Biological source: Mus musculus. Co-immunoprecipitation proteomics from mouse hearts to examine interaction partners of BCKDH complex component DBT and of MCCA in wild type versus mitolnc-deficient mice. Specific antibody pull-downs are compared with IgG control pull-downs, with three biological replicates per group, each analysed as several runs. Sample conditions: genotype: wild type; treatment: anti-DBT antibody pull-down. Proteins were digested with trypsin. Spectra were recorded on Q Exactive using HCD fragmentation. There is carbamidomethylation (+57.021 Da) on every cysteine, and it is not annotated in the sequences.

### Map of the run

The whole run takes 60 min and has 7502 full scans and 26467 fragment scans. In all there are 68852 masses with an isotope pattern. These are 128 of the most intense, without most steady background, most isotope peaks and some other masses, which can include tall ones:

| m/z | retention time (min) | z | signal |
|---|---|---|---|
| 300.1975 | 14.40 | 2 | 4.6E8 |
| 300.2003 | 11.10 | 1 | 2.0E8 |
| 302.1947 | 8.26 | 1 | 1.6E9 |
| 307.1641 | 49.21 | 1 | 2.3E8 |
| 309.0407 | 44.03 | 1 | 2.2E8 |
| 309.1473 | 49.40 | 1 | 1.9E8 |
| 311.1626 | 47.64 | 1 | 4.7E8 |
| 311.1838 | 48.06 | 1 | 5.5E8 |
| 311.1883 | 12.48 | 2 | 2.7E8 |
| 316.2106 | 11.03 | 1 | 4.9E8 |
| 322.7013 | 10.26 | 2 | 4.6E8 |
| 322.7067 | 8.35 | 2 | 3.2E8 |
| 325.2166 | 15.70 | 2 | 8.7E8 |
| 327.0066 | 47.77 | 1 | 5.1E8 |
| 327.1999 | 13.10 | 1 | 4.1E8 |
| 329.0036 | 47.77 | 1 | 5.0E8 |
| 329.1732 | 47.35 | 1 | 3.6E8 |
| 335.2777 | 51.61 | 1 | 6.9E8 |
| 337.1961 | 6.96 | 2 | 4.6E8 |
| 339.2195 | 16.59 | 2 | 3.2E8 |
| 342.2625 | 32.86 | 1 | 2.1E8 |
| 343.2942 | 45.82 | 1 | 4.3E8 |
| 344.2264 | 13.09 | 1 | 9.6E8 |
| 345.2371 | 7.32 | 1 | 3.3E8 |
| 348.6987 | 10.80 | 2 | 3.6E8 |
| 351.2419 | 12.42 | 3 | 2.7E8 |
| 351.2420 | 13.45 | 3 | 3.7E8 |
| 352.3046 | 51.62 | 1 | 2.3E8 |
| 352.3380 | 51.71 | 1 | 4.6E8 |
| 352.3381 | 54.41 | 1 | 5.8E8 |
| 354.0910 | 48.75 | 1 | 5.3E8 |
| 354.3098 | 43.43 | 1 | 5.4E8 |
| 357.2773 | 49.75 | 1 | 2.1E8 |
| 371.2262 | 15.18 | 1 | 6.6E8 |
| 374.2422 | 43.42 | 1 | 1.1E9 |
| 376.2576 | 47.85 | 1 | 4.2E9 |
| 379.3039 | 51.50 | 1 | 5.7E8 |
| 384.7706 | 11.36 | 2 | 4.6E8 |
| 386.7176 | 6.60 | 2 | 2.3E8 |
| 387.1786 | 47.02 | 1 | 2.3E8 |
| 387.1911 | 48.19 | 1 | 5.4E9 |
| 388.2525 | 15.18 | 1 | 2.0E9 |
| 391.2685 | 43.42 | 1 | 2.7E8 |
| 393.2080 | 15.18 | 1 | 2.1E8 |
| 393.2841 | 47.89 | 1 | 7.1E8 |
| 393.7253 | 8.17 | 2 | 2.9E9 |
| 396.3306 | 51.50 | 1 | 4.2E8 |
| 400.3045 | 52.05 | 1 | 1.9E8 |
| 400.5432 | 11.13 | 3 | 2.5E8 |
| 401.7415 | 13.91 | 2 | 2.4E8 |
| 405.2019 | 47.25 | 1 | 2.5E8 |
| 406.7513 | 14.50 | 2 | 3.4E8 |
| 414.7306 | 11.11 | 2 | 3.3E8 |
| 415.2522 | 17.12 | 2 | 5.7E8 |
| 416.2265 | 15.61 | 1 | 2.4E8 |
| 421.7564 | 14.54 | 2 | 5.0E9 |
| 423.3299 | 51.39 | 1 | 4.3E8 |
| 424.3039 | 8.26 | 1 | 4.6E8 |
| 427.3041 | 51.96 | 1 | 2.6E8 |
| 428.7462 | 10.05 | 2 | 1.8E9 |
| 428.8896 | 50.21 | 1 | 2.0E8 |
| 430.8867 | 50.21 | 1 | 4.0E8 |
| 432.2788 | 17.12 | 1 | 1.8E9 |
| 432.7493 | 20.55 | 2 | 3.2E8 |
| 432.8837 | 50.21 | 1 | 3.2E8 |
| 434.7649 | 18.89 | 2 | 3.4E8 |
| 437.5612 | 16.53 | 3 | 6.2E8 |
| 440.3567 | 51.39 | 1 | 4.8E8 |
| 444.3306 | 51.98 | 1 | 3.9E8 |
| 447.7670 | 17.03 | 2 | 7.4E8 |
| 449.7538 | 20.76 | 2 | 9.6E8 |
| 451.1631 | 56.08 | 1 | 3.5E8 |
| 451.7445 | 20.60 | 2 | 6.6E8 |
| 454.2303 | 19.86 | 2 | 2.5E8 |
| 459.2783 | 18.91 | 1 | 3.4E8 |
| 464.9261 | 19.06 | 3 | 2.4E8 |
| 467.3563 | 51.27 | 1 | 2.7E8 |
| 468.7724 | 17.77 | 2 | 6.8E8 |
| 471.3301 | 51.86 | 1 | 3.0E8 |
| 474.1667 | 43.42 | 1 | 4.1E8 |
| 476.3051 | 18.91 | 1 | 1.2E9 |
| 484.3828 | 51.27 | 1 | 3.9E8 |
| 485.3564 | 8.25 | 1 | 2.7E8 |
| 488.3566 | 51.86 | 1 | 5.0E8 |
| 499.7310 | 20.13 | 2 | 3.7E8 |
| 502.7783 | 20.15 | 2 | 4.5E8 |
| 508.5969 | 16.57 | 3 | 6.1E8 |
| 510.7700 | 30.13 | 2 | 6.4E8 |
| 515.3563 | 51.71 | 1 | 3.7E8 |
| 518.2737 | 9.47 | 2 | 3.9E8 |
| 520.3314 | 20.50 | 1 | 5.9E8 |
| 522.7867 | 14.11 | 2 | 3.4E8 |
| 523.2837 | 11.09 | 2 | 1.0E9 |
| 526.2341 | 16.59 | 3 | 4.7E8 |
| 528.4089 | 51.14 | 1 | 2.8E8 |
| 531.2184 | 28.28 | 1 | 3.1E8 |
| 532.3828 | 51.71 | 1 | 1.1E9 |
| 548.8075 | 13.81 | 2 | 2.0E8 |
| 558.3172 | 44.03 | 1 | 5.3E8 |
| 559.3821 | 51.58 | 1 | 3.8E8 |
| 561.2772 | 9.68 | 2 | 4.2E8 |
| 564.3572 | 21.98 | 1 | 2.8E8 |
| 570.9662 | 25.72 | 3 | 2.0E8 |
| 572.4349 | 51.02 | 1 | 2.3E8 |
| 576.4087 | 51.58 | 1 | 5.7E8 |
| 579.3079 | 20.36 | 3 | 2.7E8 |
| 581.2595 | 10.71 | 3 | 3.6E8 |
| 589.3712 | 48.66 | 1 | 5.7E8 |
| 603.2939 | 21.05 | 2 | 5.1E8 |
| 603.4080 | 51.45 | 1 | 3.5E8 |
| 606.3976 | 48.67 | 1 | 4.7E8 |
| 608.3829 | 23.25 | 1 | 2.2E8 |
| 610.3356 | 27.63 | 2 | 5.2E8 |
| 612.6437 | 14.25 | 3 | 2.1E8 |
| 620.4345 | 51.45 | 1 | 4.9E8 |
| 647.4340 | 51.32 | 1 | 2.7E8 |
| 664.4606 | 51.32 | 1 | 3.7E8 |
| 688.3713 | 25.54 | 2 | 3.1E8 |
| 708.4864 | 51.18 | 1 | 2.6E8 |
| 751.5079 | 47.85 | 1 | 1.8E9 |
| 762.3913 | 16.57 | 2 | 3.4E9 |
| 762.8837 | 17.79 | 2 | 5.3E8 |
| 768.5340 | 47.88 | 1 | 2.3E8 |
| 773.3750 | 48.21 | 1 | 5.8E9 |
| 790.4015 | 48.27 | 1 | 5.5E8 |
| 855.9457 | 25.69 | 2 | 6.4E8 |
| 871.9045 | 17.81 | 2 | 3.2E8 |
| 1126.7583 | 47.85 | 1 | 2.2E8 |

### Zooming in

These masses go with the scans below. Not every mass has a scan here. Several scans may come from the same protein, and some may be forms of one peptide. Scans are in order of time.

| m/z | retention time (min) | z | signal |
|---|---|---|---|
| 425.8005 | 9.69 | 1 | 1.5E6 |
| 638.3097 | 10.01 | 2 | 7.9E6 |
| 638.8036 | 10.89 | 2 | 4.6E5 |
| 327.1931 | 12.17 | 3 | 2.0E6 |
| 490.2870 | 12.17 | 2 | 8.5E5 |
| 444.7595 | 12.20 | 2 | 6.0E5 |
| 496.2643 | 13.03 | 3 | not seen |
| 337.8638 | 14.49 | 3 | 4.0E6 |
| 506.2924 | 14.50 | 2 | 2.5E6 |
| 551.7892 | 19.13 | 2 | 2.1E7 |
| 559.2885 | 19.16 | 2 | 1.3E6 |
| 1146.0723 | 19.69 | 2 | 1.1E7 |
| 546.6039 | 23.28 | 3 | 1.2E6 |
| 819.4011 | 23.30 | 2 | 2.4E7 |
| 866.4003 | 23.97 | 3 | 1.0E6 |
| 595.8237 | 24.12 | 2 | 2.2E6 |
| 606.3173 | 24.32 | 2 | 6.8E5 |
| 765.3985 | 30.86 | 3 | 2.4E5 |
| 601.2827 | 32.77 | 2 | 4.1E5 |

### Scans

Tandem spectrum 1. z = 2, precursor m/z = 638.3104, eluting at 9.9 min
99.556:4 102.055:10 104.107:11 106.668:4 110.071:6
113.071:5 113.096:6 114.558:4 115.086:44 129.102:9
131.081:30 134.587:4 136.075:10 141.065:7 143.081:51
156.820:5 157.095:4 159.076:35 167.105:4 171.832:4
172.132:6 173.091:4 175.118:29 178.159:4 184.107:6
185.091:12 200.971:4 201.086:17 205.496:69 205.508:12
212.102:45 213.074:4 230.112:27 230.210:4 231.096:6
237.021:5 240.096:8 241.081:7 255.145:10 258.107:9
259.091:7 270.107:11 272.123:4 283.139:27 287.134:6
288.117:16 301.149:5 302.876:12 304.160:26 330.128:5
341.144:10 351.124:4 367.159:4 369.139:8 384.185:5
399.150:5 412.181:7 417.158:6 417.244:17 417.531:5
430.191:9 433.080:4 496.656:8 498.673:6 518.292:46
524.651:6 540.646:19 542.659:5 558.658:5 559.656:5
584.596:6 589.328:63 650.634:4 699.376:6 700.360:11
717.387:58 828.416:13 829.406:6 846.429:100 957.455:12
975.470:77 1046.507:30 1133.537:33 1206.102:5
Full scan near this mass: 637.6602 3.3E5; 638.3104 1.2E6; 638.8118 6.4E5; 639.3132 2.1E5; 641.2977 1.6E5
Proposed peptides:
1. AASAEEQATIER [very high, 99%]
From: Small ribosomal subunit protein uS7m (Mrps7, Q80X85)
Marked peaks: imm E = 102.06, a2 = 115.09, int. AS-CO = 131.08, int. AS-H2O = 141.07, b2 = 143.08, int. AS = 159.08, int. AT = 173.09, y1 = 175.12, int. AE = 201.09, b3-H2O = 212.10, b3 = 230.11, int. EE-CO = 231.10, int. EQ-H2O = 240.10, int. EE-H2O = 241.08, int. EQ = 258.11, int. EE = 259.09, int. SAE-H2O = 270.11, b4-H2O = 283.14, y2-NH3 = 287.13, int. SAE = 288.12, b4 = 301.15, y2 = 304.16, int. AEE = 330.13, b5-H2O = 412.18, int. SAEE = 417.16, y3 = 417.24, b5 = 430.19, y4 = 518.29, y5 = 589.33, y6-H2O = 699.38, y6-NH3 = 700.36, y6 = 717.39, y7-H2O = 828.42, y7-NH3 = 829.41, y7 = 846.43, y8-H2O = 957.46, y8 = 975.47, y9 = 1046.51, y10 = 1133.54

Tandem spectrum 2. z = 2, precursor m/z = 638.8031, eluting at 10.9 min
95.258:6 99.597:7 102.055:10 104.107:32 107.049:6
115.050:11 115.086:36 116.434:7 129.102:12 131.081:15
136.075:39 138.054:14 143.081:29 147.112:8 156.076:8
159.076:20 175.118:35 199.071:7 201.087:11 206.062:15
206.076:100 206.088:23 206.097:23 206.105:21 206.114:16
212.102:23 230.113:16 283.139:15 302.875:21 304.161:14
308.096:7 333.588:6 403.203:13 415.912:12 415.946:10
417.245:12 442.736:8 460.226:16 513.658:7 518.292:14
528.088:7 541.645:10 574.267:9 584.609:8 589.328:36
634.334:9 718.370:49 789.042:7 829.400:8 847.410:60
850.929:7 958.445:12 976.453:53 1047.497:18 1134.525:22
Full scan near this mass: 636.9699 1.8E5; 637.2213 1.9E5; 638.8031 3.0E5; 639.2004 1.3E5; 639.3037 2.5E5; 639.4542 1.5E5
Relative to scan 1, the neutral mass is about 0.99 Da heavier. Recurring here: that scan's b2, b3, y1, y2, y3, y4 and y5. Moved by the same mass: scan 1's y6 to 718.37, y7 to 847.41, y8 to 976.45, y9 to 1047.50, y10 to 1134.53.
Proposed peptides:
1. AASAEEQ(deam)ATIER [very high, 99%]
From: Small ribosomal subunit protein uS7m (Mrps7, Q80X85)
Marked peaks: imm E = 102.06, a2 = 115.09, int. AS-CO = 131.08, b2 = 143.08, int. AS = 159.08, y1 = 175.12, int. AE = 201.09, b3-H2O = 212.10, b3 = 230.11, b4-H2O = 283.14, y2 = 304.16, y3 = 417.25, y4 = 518.29, y5 = 589.33, y6 = 718.37, y7-H2O = 829.40, y7 = 847.41, y8-H2O = 958.45, y8 = 976.45, y9 = 1047.50, y10 = 1134.53

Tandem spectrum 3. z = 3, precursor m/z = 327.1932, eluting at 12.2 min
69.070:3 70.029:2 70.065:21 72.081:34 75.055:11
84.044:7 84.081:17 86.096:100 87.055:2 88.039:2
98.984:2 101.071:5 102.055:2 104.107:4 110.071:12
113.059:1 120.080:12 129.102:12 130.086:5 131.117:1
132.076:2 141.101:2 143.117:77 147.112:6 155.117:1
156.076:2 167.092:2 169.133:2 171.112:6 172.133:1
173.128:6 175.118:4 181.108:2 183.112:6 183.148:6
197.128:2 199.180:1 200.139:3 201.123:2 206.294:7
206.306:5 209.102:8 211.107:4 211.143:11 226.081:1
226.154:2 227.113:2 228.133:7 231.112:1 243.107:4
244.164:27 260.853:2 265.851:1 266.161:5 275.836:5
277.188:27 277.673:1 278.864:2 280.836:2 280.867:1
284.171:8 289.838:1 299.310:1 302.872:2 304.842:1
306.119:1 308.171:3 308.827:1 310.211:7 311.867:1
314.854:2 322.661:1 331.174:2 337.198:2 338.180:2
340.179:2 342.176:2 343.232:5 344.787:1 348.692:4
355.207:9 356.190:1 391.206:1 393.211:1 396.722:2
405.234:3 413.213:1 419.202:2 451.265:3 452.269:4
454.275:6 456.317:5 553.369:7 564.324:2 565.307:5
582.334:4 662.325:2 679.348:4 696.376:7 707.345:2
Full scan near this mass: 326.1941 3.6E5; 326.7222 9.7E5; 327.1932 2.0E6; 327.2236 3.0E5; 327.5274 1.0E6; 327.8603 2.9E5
Proposed peptides:
1. GILNQVAHK [very high, 99%]
From: Large ribosomal subunit protein uL16m (Mrpl16, Q99N93)
Marked peaks: imm V = 72.08, imm Q-NH3 = 84.04, imm K-NH3 = 84.08, imm L/I = 86.10, imm N = 87.06, imm Q = 101.07, imm H = 110.07, y1-H2O = 129.10, y1-NH3 = 130.09, a2 = 143.12, y1 = 147.11, b2 = 171.11, int. AH-CO = 181.11, int. LN-CO = 200.14, int. AH = 209.10, int. LN = 228.13, int. NQ = 243.11, y2-H2O = 266.16, y2 = 284.17, int. VAH = 308.17, y3-H2O = 337.20, y3-NH3 = 338.18, y6-NH3^2 = 340.18, int. NQV = 342.18, y6^2 = 348.69, y3 = 355.21, int. LNQ = 356.19, y7-NH3^2 = 396.72, y7^2 = 405.23, int. NQVA = 413.21, y4 = 454.28, y5-NH3 = 565.31, y5 = 582.33, y6-NH3 = 679.35, y6 = 696.38

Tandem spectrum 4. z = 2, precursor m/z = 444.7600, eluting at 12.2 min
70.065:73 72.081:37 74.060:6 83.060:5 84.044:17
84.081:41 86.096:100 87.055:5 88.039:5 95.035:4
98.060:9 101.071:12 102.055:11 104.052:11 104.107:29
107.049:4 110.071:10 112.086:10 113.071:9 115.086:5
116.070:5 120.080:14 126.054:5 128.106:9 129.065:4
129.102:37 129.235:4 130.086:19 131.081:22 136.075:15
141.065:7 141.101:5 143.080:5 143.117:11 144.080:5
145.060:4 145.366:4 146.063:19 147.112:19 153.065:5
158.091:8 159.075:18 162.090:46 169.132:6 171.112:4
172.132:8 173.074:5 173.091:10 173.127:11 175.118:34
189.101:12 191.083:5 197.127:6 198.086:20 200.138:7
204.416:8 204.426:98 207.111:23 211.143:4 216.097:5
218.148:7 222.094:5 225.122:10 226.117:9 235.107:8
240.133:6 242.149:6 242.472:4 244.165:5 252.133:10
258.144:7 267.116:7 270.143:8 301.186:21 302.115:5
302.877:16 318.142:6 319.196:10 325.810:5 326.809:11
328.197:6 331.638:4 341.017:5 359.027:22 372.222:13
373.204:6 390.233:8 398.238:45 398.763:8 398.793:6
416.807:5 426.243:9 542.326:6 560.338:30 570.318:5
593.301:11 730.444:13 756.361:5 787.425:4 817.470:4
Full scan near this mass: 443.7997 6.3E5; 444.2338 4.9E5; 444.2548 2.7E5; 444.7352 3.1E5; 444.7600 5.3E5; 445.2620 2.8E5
Proposed peptides:
1. ASGLGLATAK [very high, 99%]
From: a variant or close relative of 3-hydroxyacyl-CoA dehydrogenase type-2 (Hsd17b10, O08756)
Marked peaks: imm T = 74.06, imm K-NH3 = 84.08, imm L/I = 86.10, y1-H2O = 129.10, y1-NH3 = 130.09, a2 = 131.08, b2-H2O = 141.07, y1 = 147.11, b2 = 159.08, b3-H2O = 198.09, y2-H2O = 200.14, b3 = 216.10, y2 = 218.15, int. SGL-H2O = 240.13, int. GLA = 242.15, int. SGL = 258.14, y3-H2O = 301.19, y3 = 319.20, y4-H2O = 372.22, y4-NH3 = 373.20, y4 = 390.23, y6-H2O = 542.33, y6 = 560.34, b7 = 570.32, y8 = 730.44, y9 = 817.47

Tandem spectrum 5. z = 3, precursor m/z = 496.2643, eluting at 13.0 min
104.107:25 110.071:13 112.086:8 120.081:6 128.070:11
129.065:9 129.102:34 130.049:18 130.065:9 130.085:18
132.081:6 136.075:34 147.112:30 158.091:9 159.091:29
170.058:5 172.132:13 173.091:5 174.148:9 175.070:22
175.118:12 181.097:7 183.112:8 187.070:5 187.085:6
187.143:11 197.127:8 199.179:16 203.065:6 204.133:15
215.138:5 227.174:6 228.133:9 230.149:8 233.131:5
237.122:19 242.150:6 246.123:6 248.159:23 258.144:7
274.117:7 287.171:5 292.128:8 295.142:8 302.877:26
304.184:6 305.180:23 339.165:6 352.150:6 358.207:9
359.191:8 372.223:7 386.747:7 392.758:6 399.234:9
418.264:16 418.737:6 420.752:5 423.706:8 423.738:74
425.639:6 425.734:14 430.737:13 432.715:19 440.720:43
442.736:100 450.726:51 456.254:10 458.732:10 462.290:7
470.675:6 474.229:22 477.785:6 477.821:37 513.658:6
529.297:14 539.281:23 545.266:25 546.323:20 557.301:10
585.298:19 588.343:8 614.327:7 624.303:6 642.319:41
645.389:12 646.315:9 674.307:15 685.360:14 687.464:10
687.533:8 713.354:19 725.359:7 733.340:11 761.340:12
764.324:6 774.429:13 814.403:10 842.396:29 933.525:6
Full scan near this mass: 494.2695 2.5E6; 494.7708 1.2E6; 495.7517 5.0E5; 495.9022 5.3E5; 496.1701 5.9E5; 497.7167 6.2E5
Proposed peptides:
1. RLEGEGAEVQLTGK [very high, 99%]
From: Serine dehydratase-like (Sdsl, Q8R238)
Marked peaks: imm R-NH3 = 112.09, y1-H2O = 129.10, y1-NH3 = 130.09, y1 = 147.11, y2 = 204.13, y3-H2O = 287.17, y3 = 305.18, b3 = 399.23, y4 = 418.26, b4 = 456.25, y5-NH3 = 529.30, y5 = 546.32, a5 = 557.30, b5 = 585.30, a6 = 614.33, b6-H2O = 624.30, b6 = 642.32, y6 = 645.39, a7 = 685.36, b7 = 713.35, y7 = 774.43, a8 = 814.40, b8 = 842.40
Looks chimeric with: SRTEAESWYQTK (3+, m/z 495.90): y2 = 248.16, b4 = 474.23, y4 = 539.28, b5 = 545.27, b6 = 674.31, y5 = 725.36, b7 = 761.34

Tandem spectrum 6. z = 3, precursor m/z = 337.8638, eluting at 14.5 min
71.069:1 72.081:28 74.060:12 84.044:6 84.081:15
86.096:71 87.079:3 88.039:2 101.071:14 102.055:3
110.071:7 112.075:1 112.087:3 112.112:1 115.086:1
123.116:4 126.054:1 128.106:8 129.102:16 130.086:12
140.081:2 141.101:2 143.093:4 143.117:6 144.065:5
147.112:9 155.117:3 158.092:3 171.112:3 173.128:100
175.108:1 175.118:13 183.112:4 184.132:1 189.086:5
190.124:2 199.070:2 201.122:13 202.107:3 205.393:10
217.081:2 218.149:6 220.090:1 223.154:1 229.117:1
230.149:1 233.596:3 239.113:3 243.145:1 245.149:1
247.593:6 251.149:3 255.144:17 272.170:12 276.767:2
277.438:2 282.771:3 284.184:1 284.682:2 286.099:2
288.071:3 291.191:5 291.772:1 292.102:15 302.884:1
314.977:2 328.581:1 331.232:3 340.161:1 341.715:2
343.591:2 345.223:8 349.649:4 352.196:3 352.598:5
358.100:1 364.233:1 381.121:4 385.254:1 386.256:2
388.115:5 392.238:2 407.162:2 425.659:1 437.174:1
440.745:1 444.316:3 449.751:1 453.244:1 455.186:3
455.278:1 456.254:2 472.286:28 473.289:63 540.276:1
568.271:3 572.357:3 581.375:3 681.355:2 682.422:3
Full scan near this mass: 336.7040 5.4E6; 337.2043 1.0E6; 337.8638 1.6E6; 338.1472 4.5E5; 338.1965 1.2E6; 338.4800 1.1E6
Proposed peptides:
1. LDTTHLLAK [very high, 99%]
From: Epimerase family protein SDR39U1 (Sdr39u1, Q5M8N4)
Marked peaks: y1^2 = 74.06, imm K-NH3 = 84.08, imm L/I = 86.10, imm D = 88.04, imm H = 110.07, y1-H2O = 129.10, y1-NH3 = 130.09, y1 = 147.11, a2 = 201.12, y2 = 218.15, b2 = 229.12, y5^2 = 291.19, y3 = 331.23, int. TTH = 340.16, y6^2 = 341.72, int. THL = 352.20, int. HLL = 364.23, y7^2 = 392.24, y8-H2O^2 = 440.75, y4 = 444.32, y8^2 = 449.75, int. TTHL = 453.24, int. DTTH = 455.19, a5 = 540.28, b5 = 568.27, y5 = 581.38, b6 = 681.36, y6 = 682.42

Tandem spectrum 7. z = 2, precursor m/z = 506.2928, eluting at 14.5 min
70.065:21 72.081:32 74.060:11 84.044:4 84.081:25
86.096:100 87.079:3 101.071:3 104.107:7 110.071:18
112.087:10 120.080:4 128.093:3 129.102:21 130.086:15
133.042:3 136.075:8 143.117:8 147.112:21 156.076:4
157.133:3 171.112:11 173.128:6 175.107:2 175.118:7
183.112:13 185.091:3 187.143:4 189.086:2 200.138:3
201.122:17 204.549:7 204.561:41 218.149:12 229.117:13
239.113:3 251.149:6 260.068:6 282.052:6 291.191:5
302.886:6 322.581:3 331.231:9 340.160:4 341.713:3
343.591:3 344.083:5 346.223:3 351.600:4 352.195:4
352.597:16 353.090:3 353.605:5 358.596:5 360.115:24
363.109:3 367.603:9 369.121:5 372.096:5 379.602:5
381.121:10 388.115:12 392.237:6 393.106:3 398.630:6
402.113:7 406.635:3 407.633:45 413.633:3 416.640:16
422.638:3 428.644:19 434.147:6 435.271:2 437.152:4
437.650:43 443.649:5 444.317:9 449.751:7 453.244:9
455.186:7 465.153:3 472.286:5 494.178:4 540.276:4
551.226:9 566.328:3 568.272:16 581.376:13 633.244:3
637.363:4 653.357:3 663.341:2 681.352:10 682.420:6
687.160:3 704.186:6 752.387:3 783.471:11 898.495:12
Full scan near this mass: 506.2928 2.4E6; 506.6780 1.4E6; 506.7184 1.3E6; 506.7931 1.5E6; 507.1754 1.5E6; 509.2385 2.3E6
The same neutral mass as scan 6, at another charge and at about the same time. Shared peaks include that scan's y3, y4, y5, y5^2, y6, y6^2, y7^2 and y8^2.
Proposed peptides:
1. LDTTHLLAK [very high, 99%]
From: Epimerase family protein SDR39U1 (Sdr39u1, Q5M8N4)
Marked peaks: imm T = 74.06, imm K-NH3 = 84.08, imm L/I = 86.10, imm H = 110.07, y1-H2O = 129.10, y1-NH3 = 130.09, y1 = 147.11, y2-H2O = 200.14, a2 = 201.12, y2 = 218.15, b2 = 229.12, y5^2 = 291.19, y3 = 331.23, int. TTH = 340.16, y6^2 = 341.71, int. THL = 352.20, y7^2 = 392.24, int. HLLA = 435.27, y4 = 444.32, y8^2 = 449.75, int. TTHL = 453.24, int. DTTH = 455.19, a5 = 540.28, b5 = 568.27, y5 = 581.38, a6 = 653.36, b6-H2O = 663.34, b6 = 681.35, y6 = 682.42, y7 = 783.47, y8 = 898.50

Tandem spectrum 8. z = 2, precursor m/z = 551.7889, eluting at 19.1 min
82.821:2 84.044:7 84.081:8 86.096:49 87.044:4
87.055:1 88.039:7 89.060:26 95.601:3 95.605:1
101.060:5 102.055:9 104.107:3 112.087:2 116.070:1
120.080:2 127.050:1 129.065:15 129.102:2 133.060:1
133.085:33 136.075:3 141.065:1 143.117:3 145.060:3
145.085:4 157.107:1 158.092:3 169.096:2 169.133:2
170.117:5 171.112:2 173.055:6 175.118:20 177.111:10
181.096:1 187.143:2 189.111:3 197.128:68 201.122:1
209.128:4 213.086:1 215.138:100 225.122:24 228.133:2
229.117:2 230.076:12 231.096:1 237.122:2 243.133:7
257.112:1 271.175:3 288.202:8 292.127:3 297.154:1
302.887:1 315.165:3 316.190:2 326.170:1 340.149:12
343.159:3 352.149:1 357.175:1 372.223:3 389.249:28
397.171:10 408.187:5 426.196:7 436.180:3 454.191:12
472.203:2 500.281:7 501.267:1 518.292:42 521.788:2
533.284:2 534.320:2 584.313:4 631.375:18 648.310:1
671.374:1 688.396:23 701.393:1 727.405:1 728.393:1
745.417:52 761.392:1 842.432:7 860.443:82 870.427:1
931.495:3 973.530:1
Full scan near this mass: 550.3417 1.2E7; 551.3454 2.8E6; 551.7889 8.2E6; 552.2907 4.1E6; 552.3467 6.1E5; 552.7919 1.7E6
Proposed peptides:
1. EIDGGLETLR [very high, 99%]
From: Electron transfer flavoprotein subunit beta (Etfb, Q9DCW4)
Marked peaks: imm E-H2O = 84.04, imm L/I = 86.10, imm D = 88.04, a1 = 102.06, imm R-NH3 = 112.09, int. GL-CO = 143.12, int. DG-CO = 145.06, y1-H2O = 157.11, y1-NH3 = 158.09, int. GL = 171.11, int. DG = 173.06, y1 = 175.12, int. ID-CO = 201.12, int. ET-H2O = 213.09, a2 = 215.14, b2-H2O = 225.12, int. GGL = 228.13, int. ID = 229.12, int. DGG = 230.08, int. ET = 231.10, b2 = 243.13, y2-NH3 = 271.18, y2 = 288.20, y5^2 = 316.19, b3-H2O = 340.15, int. IDGG = 343.16, int. GGLE = 357.18, y3-NH3 = 372.22, y3 = 389.25, b4-H2O = 397.17, b5-H2O = 454.19, b5 = 472.20, y4-H2O = 500.28, y4-NH3 = 501.27, y4 = 518.29, y5 = 631.38, y6-NH3 = 671.37, y6 = 688.40, y7-H2O = 727.41, y7-NH3 = 728.39, y7 = 745.42, y8-H2O = 842.43, y8 = 860.44, y9 = 973.53

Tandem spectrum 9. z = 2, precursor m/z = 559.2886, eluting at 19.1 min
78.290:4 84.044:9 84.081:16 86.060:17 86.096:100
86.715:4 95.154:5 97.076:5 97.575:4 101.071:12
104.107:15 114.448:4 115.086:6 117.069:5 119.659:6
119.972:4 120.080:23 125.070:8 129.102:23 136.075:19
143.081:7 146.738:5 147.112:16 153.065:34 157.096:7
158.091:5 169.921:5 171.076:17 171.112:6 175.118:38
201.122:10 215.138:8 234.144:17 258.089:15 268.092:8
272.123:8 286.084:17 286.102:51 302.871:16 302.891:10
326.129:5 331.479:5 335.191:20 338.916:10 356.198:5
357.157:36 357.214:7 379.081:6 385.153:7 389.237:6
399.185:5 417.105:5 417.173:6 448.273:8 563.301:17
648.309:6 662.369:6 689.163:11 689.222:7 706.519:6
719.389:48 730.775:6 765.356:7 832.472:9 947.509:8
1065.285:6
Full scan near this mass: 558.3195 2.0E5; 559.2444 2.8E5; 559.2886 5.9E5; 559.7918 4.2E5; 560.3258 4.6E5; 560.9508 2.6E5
Proposed peptides:
1. (ac)-AGDLGVDLTSK [moderate, 80%]
From: Electron transfer flavoprotein subunit beta (Etfb, Q9DCW4), if the peptide is right
Marked peaks: imm K-NH3 = 84.08, a1 = 86.06, imm L/I = 86.10, y1-H2O = 129.10, a2 = 143.08, y1 = 147.11, b2-H2O = 153.07, int. GV = 157.10, b2 = 171.08, int. LG = 171.11, int. LT = 215.14, y2 = 234.14, b3-H2O = 268.09, int. GVD = 272.12, b3 = 286.10, y3 = 335.19, b4 = 399.19, y4 = 448.27, y5 = 563.30, y6 = 662.37, y7 = 719.39, y8 = 832.47

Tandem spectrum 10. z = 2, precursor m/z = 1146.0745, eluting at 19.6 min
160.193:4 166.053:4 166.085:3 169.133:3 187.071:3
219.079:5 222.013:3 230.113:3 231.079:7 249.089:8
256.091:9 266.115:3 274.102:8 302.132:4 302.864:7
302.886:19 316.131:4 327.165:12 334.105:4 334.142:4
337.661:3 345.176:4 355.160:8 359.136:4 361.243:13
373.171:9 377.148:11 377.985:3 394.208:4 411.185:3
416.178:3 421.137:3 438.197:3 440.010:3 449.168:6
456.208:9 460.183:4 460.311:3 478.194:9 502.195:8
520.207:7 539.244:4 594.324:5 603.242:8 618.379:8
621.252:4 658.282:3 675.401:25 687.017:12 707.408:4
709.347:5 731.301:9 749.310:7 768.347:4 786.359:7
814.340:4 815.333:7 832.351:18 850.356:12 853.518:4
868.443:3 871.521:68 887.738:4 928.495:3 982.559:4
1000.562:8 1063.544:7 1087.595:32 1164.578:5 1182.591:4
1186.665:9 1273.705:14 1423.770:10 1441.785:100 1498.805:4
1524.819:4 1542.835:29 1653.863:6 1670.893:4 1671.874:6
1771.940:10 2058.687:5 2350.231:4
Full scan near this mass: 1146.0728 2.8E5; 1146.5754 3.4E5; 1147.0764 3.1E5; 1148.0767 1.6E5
Proposed peptides:
1. ADSVM(ox)TQTPASVSEPVGGTVTIK [moderate, 75%]
Marked peaks: b2 = 187.07, int. TQ = 230.11, int. M(ox)T-H2O = 231.08, int. M(ox)T = 249.09, b3-H2O = 256.09, b3 = 274.10, int. DSV = 302.13, int. SVM(ox)-H2O = 316.13, int. QTP = 327.17, int. SVM(ox) = 334.14, a4 = 345.18, b4-H2O = 355.16, int. M(ox)TQ-H2O = 359.14, y3 = 361.24, b4 = 373.17, int. M(ox)TQ = 377.15, int. DSVM(ox) = 449.17, b5-CH4SO = 456.21, y4 = 460.31, int. M(ox)TQT = 478.19, b5-H2O = 502.20, b5 = 520.21, b6-H2O = 603.24, y6 = 618.38, b6 = 621.25, y7 = 675.40, b7-H2O = 731.30, b7 = 749.31, b8-CH4SO = 786.36, b8-H2O = 832.35, b8 = 850.36, y9-H2O = 853.52, y9 = 871.52, y10-H2O = 982.56, y10 = 1000.56, y11 = 1087.60, y12 = 1186.67, y13 = 1273.71, y15-H2O = 1423.77, y15 = 1441.79, y16-H2O = 1524.82, y16 = 1542.84, y17-NH3 = 1653.86, y17 = 1670.89, y18 = 1771.94

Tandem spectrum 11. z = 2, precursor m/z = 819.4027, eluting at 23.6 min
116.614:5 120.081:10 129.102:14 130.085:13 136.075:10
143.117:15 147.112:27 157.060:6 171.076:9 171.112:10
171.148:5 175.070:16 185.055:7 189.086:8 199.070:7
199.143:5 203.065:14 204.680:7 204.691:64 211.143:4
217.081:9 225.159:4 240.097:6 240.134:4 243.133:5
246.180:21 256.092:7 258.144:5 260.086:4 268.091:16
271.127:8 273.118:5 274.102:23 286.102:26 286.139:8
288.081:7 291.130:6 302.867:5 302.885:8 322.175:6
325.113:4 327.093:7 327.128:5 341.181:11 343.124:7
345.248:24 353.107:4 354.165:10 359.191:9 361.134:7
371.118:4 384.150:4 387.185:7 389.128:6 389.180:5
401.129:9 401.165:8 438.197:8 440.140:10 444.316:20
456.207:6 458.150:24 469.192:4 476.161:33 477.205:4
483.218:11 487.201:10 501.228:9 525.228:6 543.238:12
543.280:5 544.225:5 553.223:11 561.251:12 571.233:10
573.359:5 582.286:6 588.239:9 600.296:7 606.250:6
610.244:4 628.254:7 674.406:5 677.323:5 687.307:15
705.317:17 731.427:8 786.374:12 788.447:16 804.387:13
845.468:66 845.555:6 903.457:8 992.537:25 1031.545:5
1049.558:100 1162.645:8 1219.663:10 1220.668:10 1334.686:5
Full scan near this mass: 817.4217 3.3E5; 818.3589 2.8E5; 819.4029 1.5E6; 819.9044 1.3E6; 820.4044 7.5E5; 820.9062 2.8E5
Proposed peptides:
1. (fo)-SSDTRAFGGGTEVVVK [high, 90%]
Marked peaks: imm F = 120.08, y1-H2O = 129.10, y1-NH3 = 130.09, y1 = 147.11, a2 = 175.07, b2-H2O = 185.06, b2 = 203.07, y2 = 246.18, int. GGGT = 273.12, y3 = 345.25, int. GTEV = 387.19, b4-H2O = 401.13, y4 = 444.32, y5 = 573.36, y6 = 674.41, y7 = 731.43, y8 = 788.45, y9 = 845.47, y10 = 992.54, y12 = 1219.66, y12+i = 1220.67

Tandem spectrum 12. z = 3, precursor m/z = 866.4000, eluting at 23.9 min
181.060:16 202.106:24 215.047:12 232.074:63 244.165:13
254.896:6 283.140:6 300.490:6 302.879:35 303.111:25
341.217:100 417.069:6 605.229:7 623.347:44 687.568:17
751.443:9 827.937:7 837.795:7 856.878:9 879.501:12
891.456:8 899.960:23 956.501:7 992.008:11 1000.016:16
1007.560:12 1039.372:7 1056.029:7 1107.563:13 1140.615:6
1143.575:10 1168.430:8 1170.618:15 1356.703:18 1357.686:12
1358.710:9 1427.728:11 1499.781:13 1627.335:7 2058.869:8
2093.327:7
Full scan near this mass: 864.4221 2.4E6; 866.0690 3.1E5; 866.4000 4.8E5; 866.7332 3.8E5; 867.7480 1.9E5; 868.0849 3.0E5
Proposed peptides:
1. SVDSYGNSFM(ox)HWYQQKPGQPPK [high, 85%]
From: MAb 44B1 light chain (LC, A0A0E4B213)
Marked peaks: y2 = 244.17, int. PGQ = 283.14, y3 = 341.22, y6 = 623.35, y7 = 751.44, y8 = 879.50, y9 = 1007.56, y10 = 1170.62, y11 = 1356.70

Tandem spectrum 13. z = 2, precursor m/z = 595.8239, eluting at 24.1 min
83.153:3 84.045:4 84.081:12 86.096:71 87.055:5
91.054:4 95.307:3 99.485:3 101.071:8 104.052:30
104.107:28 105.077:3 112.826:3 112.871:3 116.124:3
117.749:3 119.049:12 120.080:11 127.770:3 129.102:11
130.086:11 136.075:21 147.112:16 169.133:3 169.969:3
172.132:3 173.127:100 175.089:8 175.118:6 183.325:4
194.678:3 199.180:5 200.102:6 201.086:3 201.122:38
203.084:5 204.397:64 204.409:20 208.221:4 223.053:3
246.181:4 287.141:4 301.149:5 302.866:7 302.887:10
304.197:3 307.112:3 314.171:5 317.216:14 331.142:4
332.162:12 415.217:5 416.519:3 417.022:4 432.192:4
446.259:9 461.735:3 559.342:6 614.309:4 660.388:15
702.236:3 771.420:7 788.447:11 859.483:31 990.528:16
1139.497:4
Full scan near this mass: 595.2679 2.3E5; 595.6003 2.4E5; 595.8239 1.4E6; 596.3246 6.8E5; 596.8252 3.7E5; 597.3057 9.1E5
Proposed peptides:
1. SLMAQTLEAVK [very high, 99%]
From: Small ribosomal subunit protein uS7m (Mrps7, Q80X85)
Marked peaks: imm E-H2O = 84.05, imm K-NH3 = 84.08, imm L/I = 86.10, imm Q = 101.07, imm M = 104.05, y1-H2O = 129.10, y1-NH3 = 130.09, y1 = 147.11, a2 = 173.13, int. MA-CO = 175.09, int. AQ = 200.10, int. EA = 201.09, b2 = 201.12, int. MA = 203.08, y2 = 246.18, int. AQT = 301.15, int. LEA = 314.17, y3 = 317.22, int. MAQ = 331.14, b3 = 332.16, int. TLEA = 415.22, int. MAQT = 432.19, y4 = 446.26, y5 = 559.34, y6 = 660.39, y7-NH3 = 771.42, y7 = 788.45, y8 = 859.48, y9 = 990.53

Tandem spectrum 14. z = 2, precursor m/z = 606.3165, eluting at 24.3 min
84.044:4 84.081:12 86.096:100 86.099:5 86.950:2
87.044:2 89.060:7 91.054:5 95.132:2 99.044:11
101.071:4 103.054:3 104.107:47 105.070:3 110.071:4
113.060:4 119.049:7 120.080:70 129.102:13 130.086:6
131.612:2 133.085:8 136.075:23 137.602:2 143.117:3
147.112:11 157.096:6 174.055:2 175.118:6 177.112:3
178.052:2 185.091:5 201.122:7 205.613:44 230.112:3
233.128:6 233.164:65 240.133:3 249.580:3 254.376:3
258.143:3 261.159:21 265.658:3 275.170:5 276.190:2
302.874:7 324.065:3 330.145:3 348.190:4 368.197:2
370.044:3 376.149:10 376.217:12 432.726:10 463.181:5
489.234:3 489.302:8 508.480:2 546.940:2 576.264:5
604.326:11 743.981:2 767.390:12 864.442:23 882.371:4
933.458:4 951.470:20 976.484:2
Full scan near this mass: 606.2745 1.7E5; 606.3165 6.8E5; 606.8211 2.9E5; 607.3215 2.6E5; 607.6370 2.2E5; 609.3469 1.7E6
Proposed peptides:
1. FLSPYDLTQK [very high, 99%]
From: Large ribosomal subunit protein uL16m (Mrpl16, Q99N93)
Marked peaks: imm Q-NH3 = 84.04, imm K-NH3 = 84.08, imm L/I = 86.10, imm Q = 101.07, imm F = 120.08, y1-H2O = 129.10, y1-NH3 = 130.09, imm Y = 136.08, y1 = 147.11, int. SP-CO = 157.10, int. SP = 185.09, int. LS = 201.12, int. TQ = 230.11, a2 = 233.16, y2-NH3 = 258.14, b2 = 261.16, y2 = 275.17, b3 = 348.19, int. PYD = 376.15, y3 = 376.22, y7^2 = 432.73, int. SPYD = 463.18, int. PYDL = 489.23, y4 = 489.30, y5 = 604.33, y6 = 767.39, y7 = 864.44, y8-H2O = 933.46, y8 = 951.47

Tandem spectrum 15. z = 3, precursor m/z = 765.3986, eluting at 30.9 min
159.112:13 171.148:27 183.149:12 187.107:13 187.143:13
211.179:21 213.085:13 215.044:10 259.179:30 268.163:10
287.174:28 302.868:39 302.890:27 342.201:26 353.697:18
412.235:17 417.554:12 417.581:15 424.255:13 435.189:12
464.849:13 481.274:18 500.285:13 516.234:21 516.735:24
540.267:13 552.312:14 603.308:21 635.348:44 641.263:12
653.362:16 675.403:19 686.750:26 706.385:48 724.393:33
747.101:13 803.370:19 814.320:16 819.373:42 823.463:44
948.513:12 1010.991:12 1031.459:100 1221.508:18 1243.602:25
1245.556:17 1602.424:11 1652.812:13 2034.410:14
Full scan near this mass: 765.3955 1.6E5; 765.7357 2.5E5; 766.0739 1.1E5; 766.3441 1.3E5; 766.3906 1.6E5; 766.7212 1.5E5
Proposed peptides:
1. (+26)-LVGQGATAVLLDVPDSEGEAQAK [low, 40%]
From: a variant or close relative of 3-hydroxyacyl-CoA dehydrogenase type-2 (Hsd17b10, O08756), if the peptide is right
Marked peaks: a2 = 211.18, int. PD = 213.09, int. LLD = 342.20, b4 = 424.26, b5 = 481.27, y10^2 = 516.23, y10^2+i = 516.74, b6 = 552.31, y6 = 603.31, b7-H2O = 635.35, b7 = 653.36, b8-H2O = 706.39, b8 = 724.39, y8 = 819.37, b9 = 823.46, y10 = 1031.46, y12 = 1245.56

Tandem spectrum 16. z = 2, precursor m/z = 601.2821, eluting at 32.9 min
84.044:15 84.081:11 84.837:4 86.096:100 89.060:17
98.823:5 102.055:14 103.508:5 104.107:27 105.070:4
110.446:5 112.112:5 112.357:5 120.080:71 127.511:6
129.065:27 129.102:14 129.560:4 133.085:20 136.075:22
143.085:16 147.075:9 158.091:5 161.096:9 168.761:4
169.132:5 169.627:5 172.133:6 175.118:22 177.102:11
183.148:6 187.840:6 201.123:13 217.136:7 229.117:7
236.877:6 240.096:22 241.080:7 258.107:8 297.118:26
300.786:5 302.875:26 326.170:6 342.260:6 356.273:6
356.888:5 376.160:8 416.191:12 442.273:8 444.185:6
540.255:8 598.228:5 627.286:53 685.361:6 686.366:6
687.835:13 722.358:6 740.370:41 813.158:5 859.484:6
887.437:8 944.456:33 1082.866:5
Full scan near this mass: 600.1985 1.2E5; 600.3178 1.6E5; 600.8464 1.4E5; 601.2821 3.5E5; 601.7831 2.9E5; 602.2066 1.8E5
Proposed peptides:
1. EQGFLSYW(ox)R [moderate, 75%]
From: ADP/ATP translocase 4 (Slc25a31, Q3V132), if the peptide is right
Marked peaks: imm E-H2O = 84.04, imm L/I = 86.10, a1 = 102.06, imm F = 120.08, imm Y = 136.08, y1-NH3 = 158.09, y1 = 175.12, int. LS = 201.12, b2-H2O = 240.10, b2-NH3 = 241.08, b2 = 258.11, b3-H2O = 297.12, b4-H2O = 444.19, y3 = 540.26, y4 = 627.29, y5-H2O = 722.36, y5 = 740.37, y6 = 887.44, y7 = 944.46

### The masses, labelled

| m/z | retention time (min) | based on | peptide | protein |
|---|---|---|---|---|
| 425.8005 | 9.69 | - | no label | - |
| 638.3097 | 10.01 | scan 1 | AASAEEQATIER | Mrps7 |
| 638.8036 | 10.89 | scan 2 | AASAEEQ(deam)ATIER | Mrps7 |
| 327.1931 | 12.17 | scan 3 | GILNQVAHK | Mrpl16 |
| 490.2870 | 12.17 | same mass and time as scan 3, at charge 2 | GILNQVAHK | Mrpl16 |
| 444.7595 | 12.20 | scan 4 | ASGLGLATAK | a variant or close relative of Hsd17b10 |
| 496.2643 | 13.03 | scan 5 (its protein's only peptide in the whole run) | RLEGEGAEVQLTGK | Sdsl (rests on one peptide) |
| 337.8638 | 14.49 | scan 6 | LDTTHLLAK | Sdr39u1 |
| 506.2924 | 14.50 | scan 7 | LDTTHLLAK | Sdr39u1 |
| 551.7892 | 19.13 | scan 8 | EIDGGLETLR | Etfb |
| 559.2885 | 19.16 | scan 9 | (ac)-AGDLGVDLTSK (uncertain) | Etfb, if the peptide is right |
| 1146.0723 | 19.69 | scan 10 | ADSVM(ox)TQTPASVSEPVGGTVTIK (uncertain) | - |
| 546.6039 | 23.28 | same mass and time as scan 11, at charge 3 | (fo)-SSDTRAFGGGTEVVVK | - |
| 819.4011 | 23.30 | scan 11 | (fo)-SSDTRAFGGGTEVVVK | - |
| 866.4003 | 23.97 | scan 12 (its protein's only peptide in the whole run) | SVDSYGNSFM(ox)HWYQQKPGQPPK | MAb 44B1 light chain (A0A0E4B213) (rests on one peptide) |
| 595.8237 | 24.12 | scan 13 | SLMAQTLEAVK | Mrps7 |
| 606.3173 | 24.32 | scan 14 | FLSPYDLTQK | Mrpl16 |
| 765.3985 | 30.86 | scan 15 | (+26)-LVGQGATAVLLDVPDSEGEAQAK (only a guess) | a variant or close relative of Hsd17b10, if the peptide is right |
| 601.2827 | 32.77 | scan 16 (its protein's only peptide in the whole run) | EQGFLSYW(ox)R (uncertain) | Slc25a31, if the peptide is right (rests on one peptide) |

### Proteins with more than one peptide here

- Scans 1, 2 and 13: 2 peptides of Small ribosomal subunit protein uS7m (Mrps7, Q80X85). These scans cover residues 109-119 and 128-139 of its 242 residues.
- Scans 3 and 14: 2 peptides of Large ribosomal subunit protein uL16m (Mrpl16, Q99N93). These scans cover residues 174-182 and 229-238 of its 251 residues.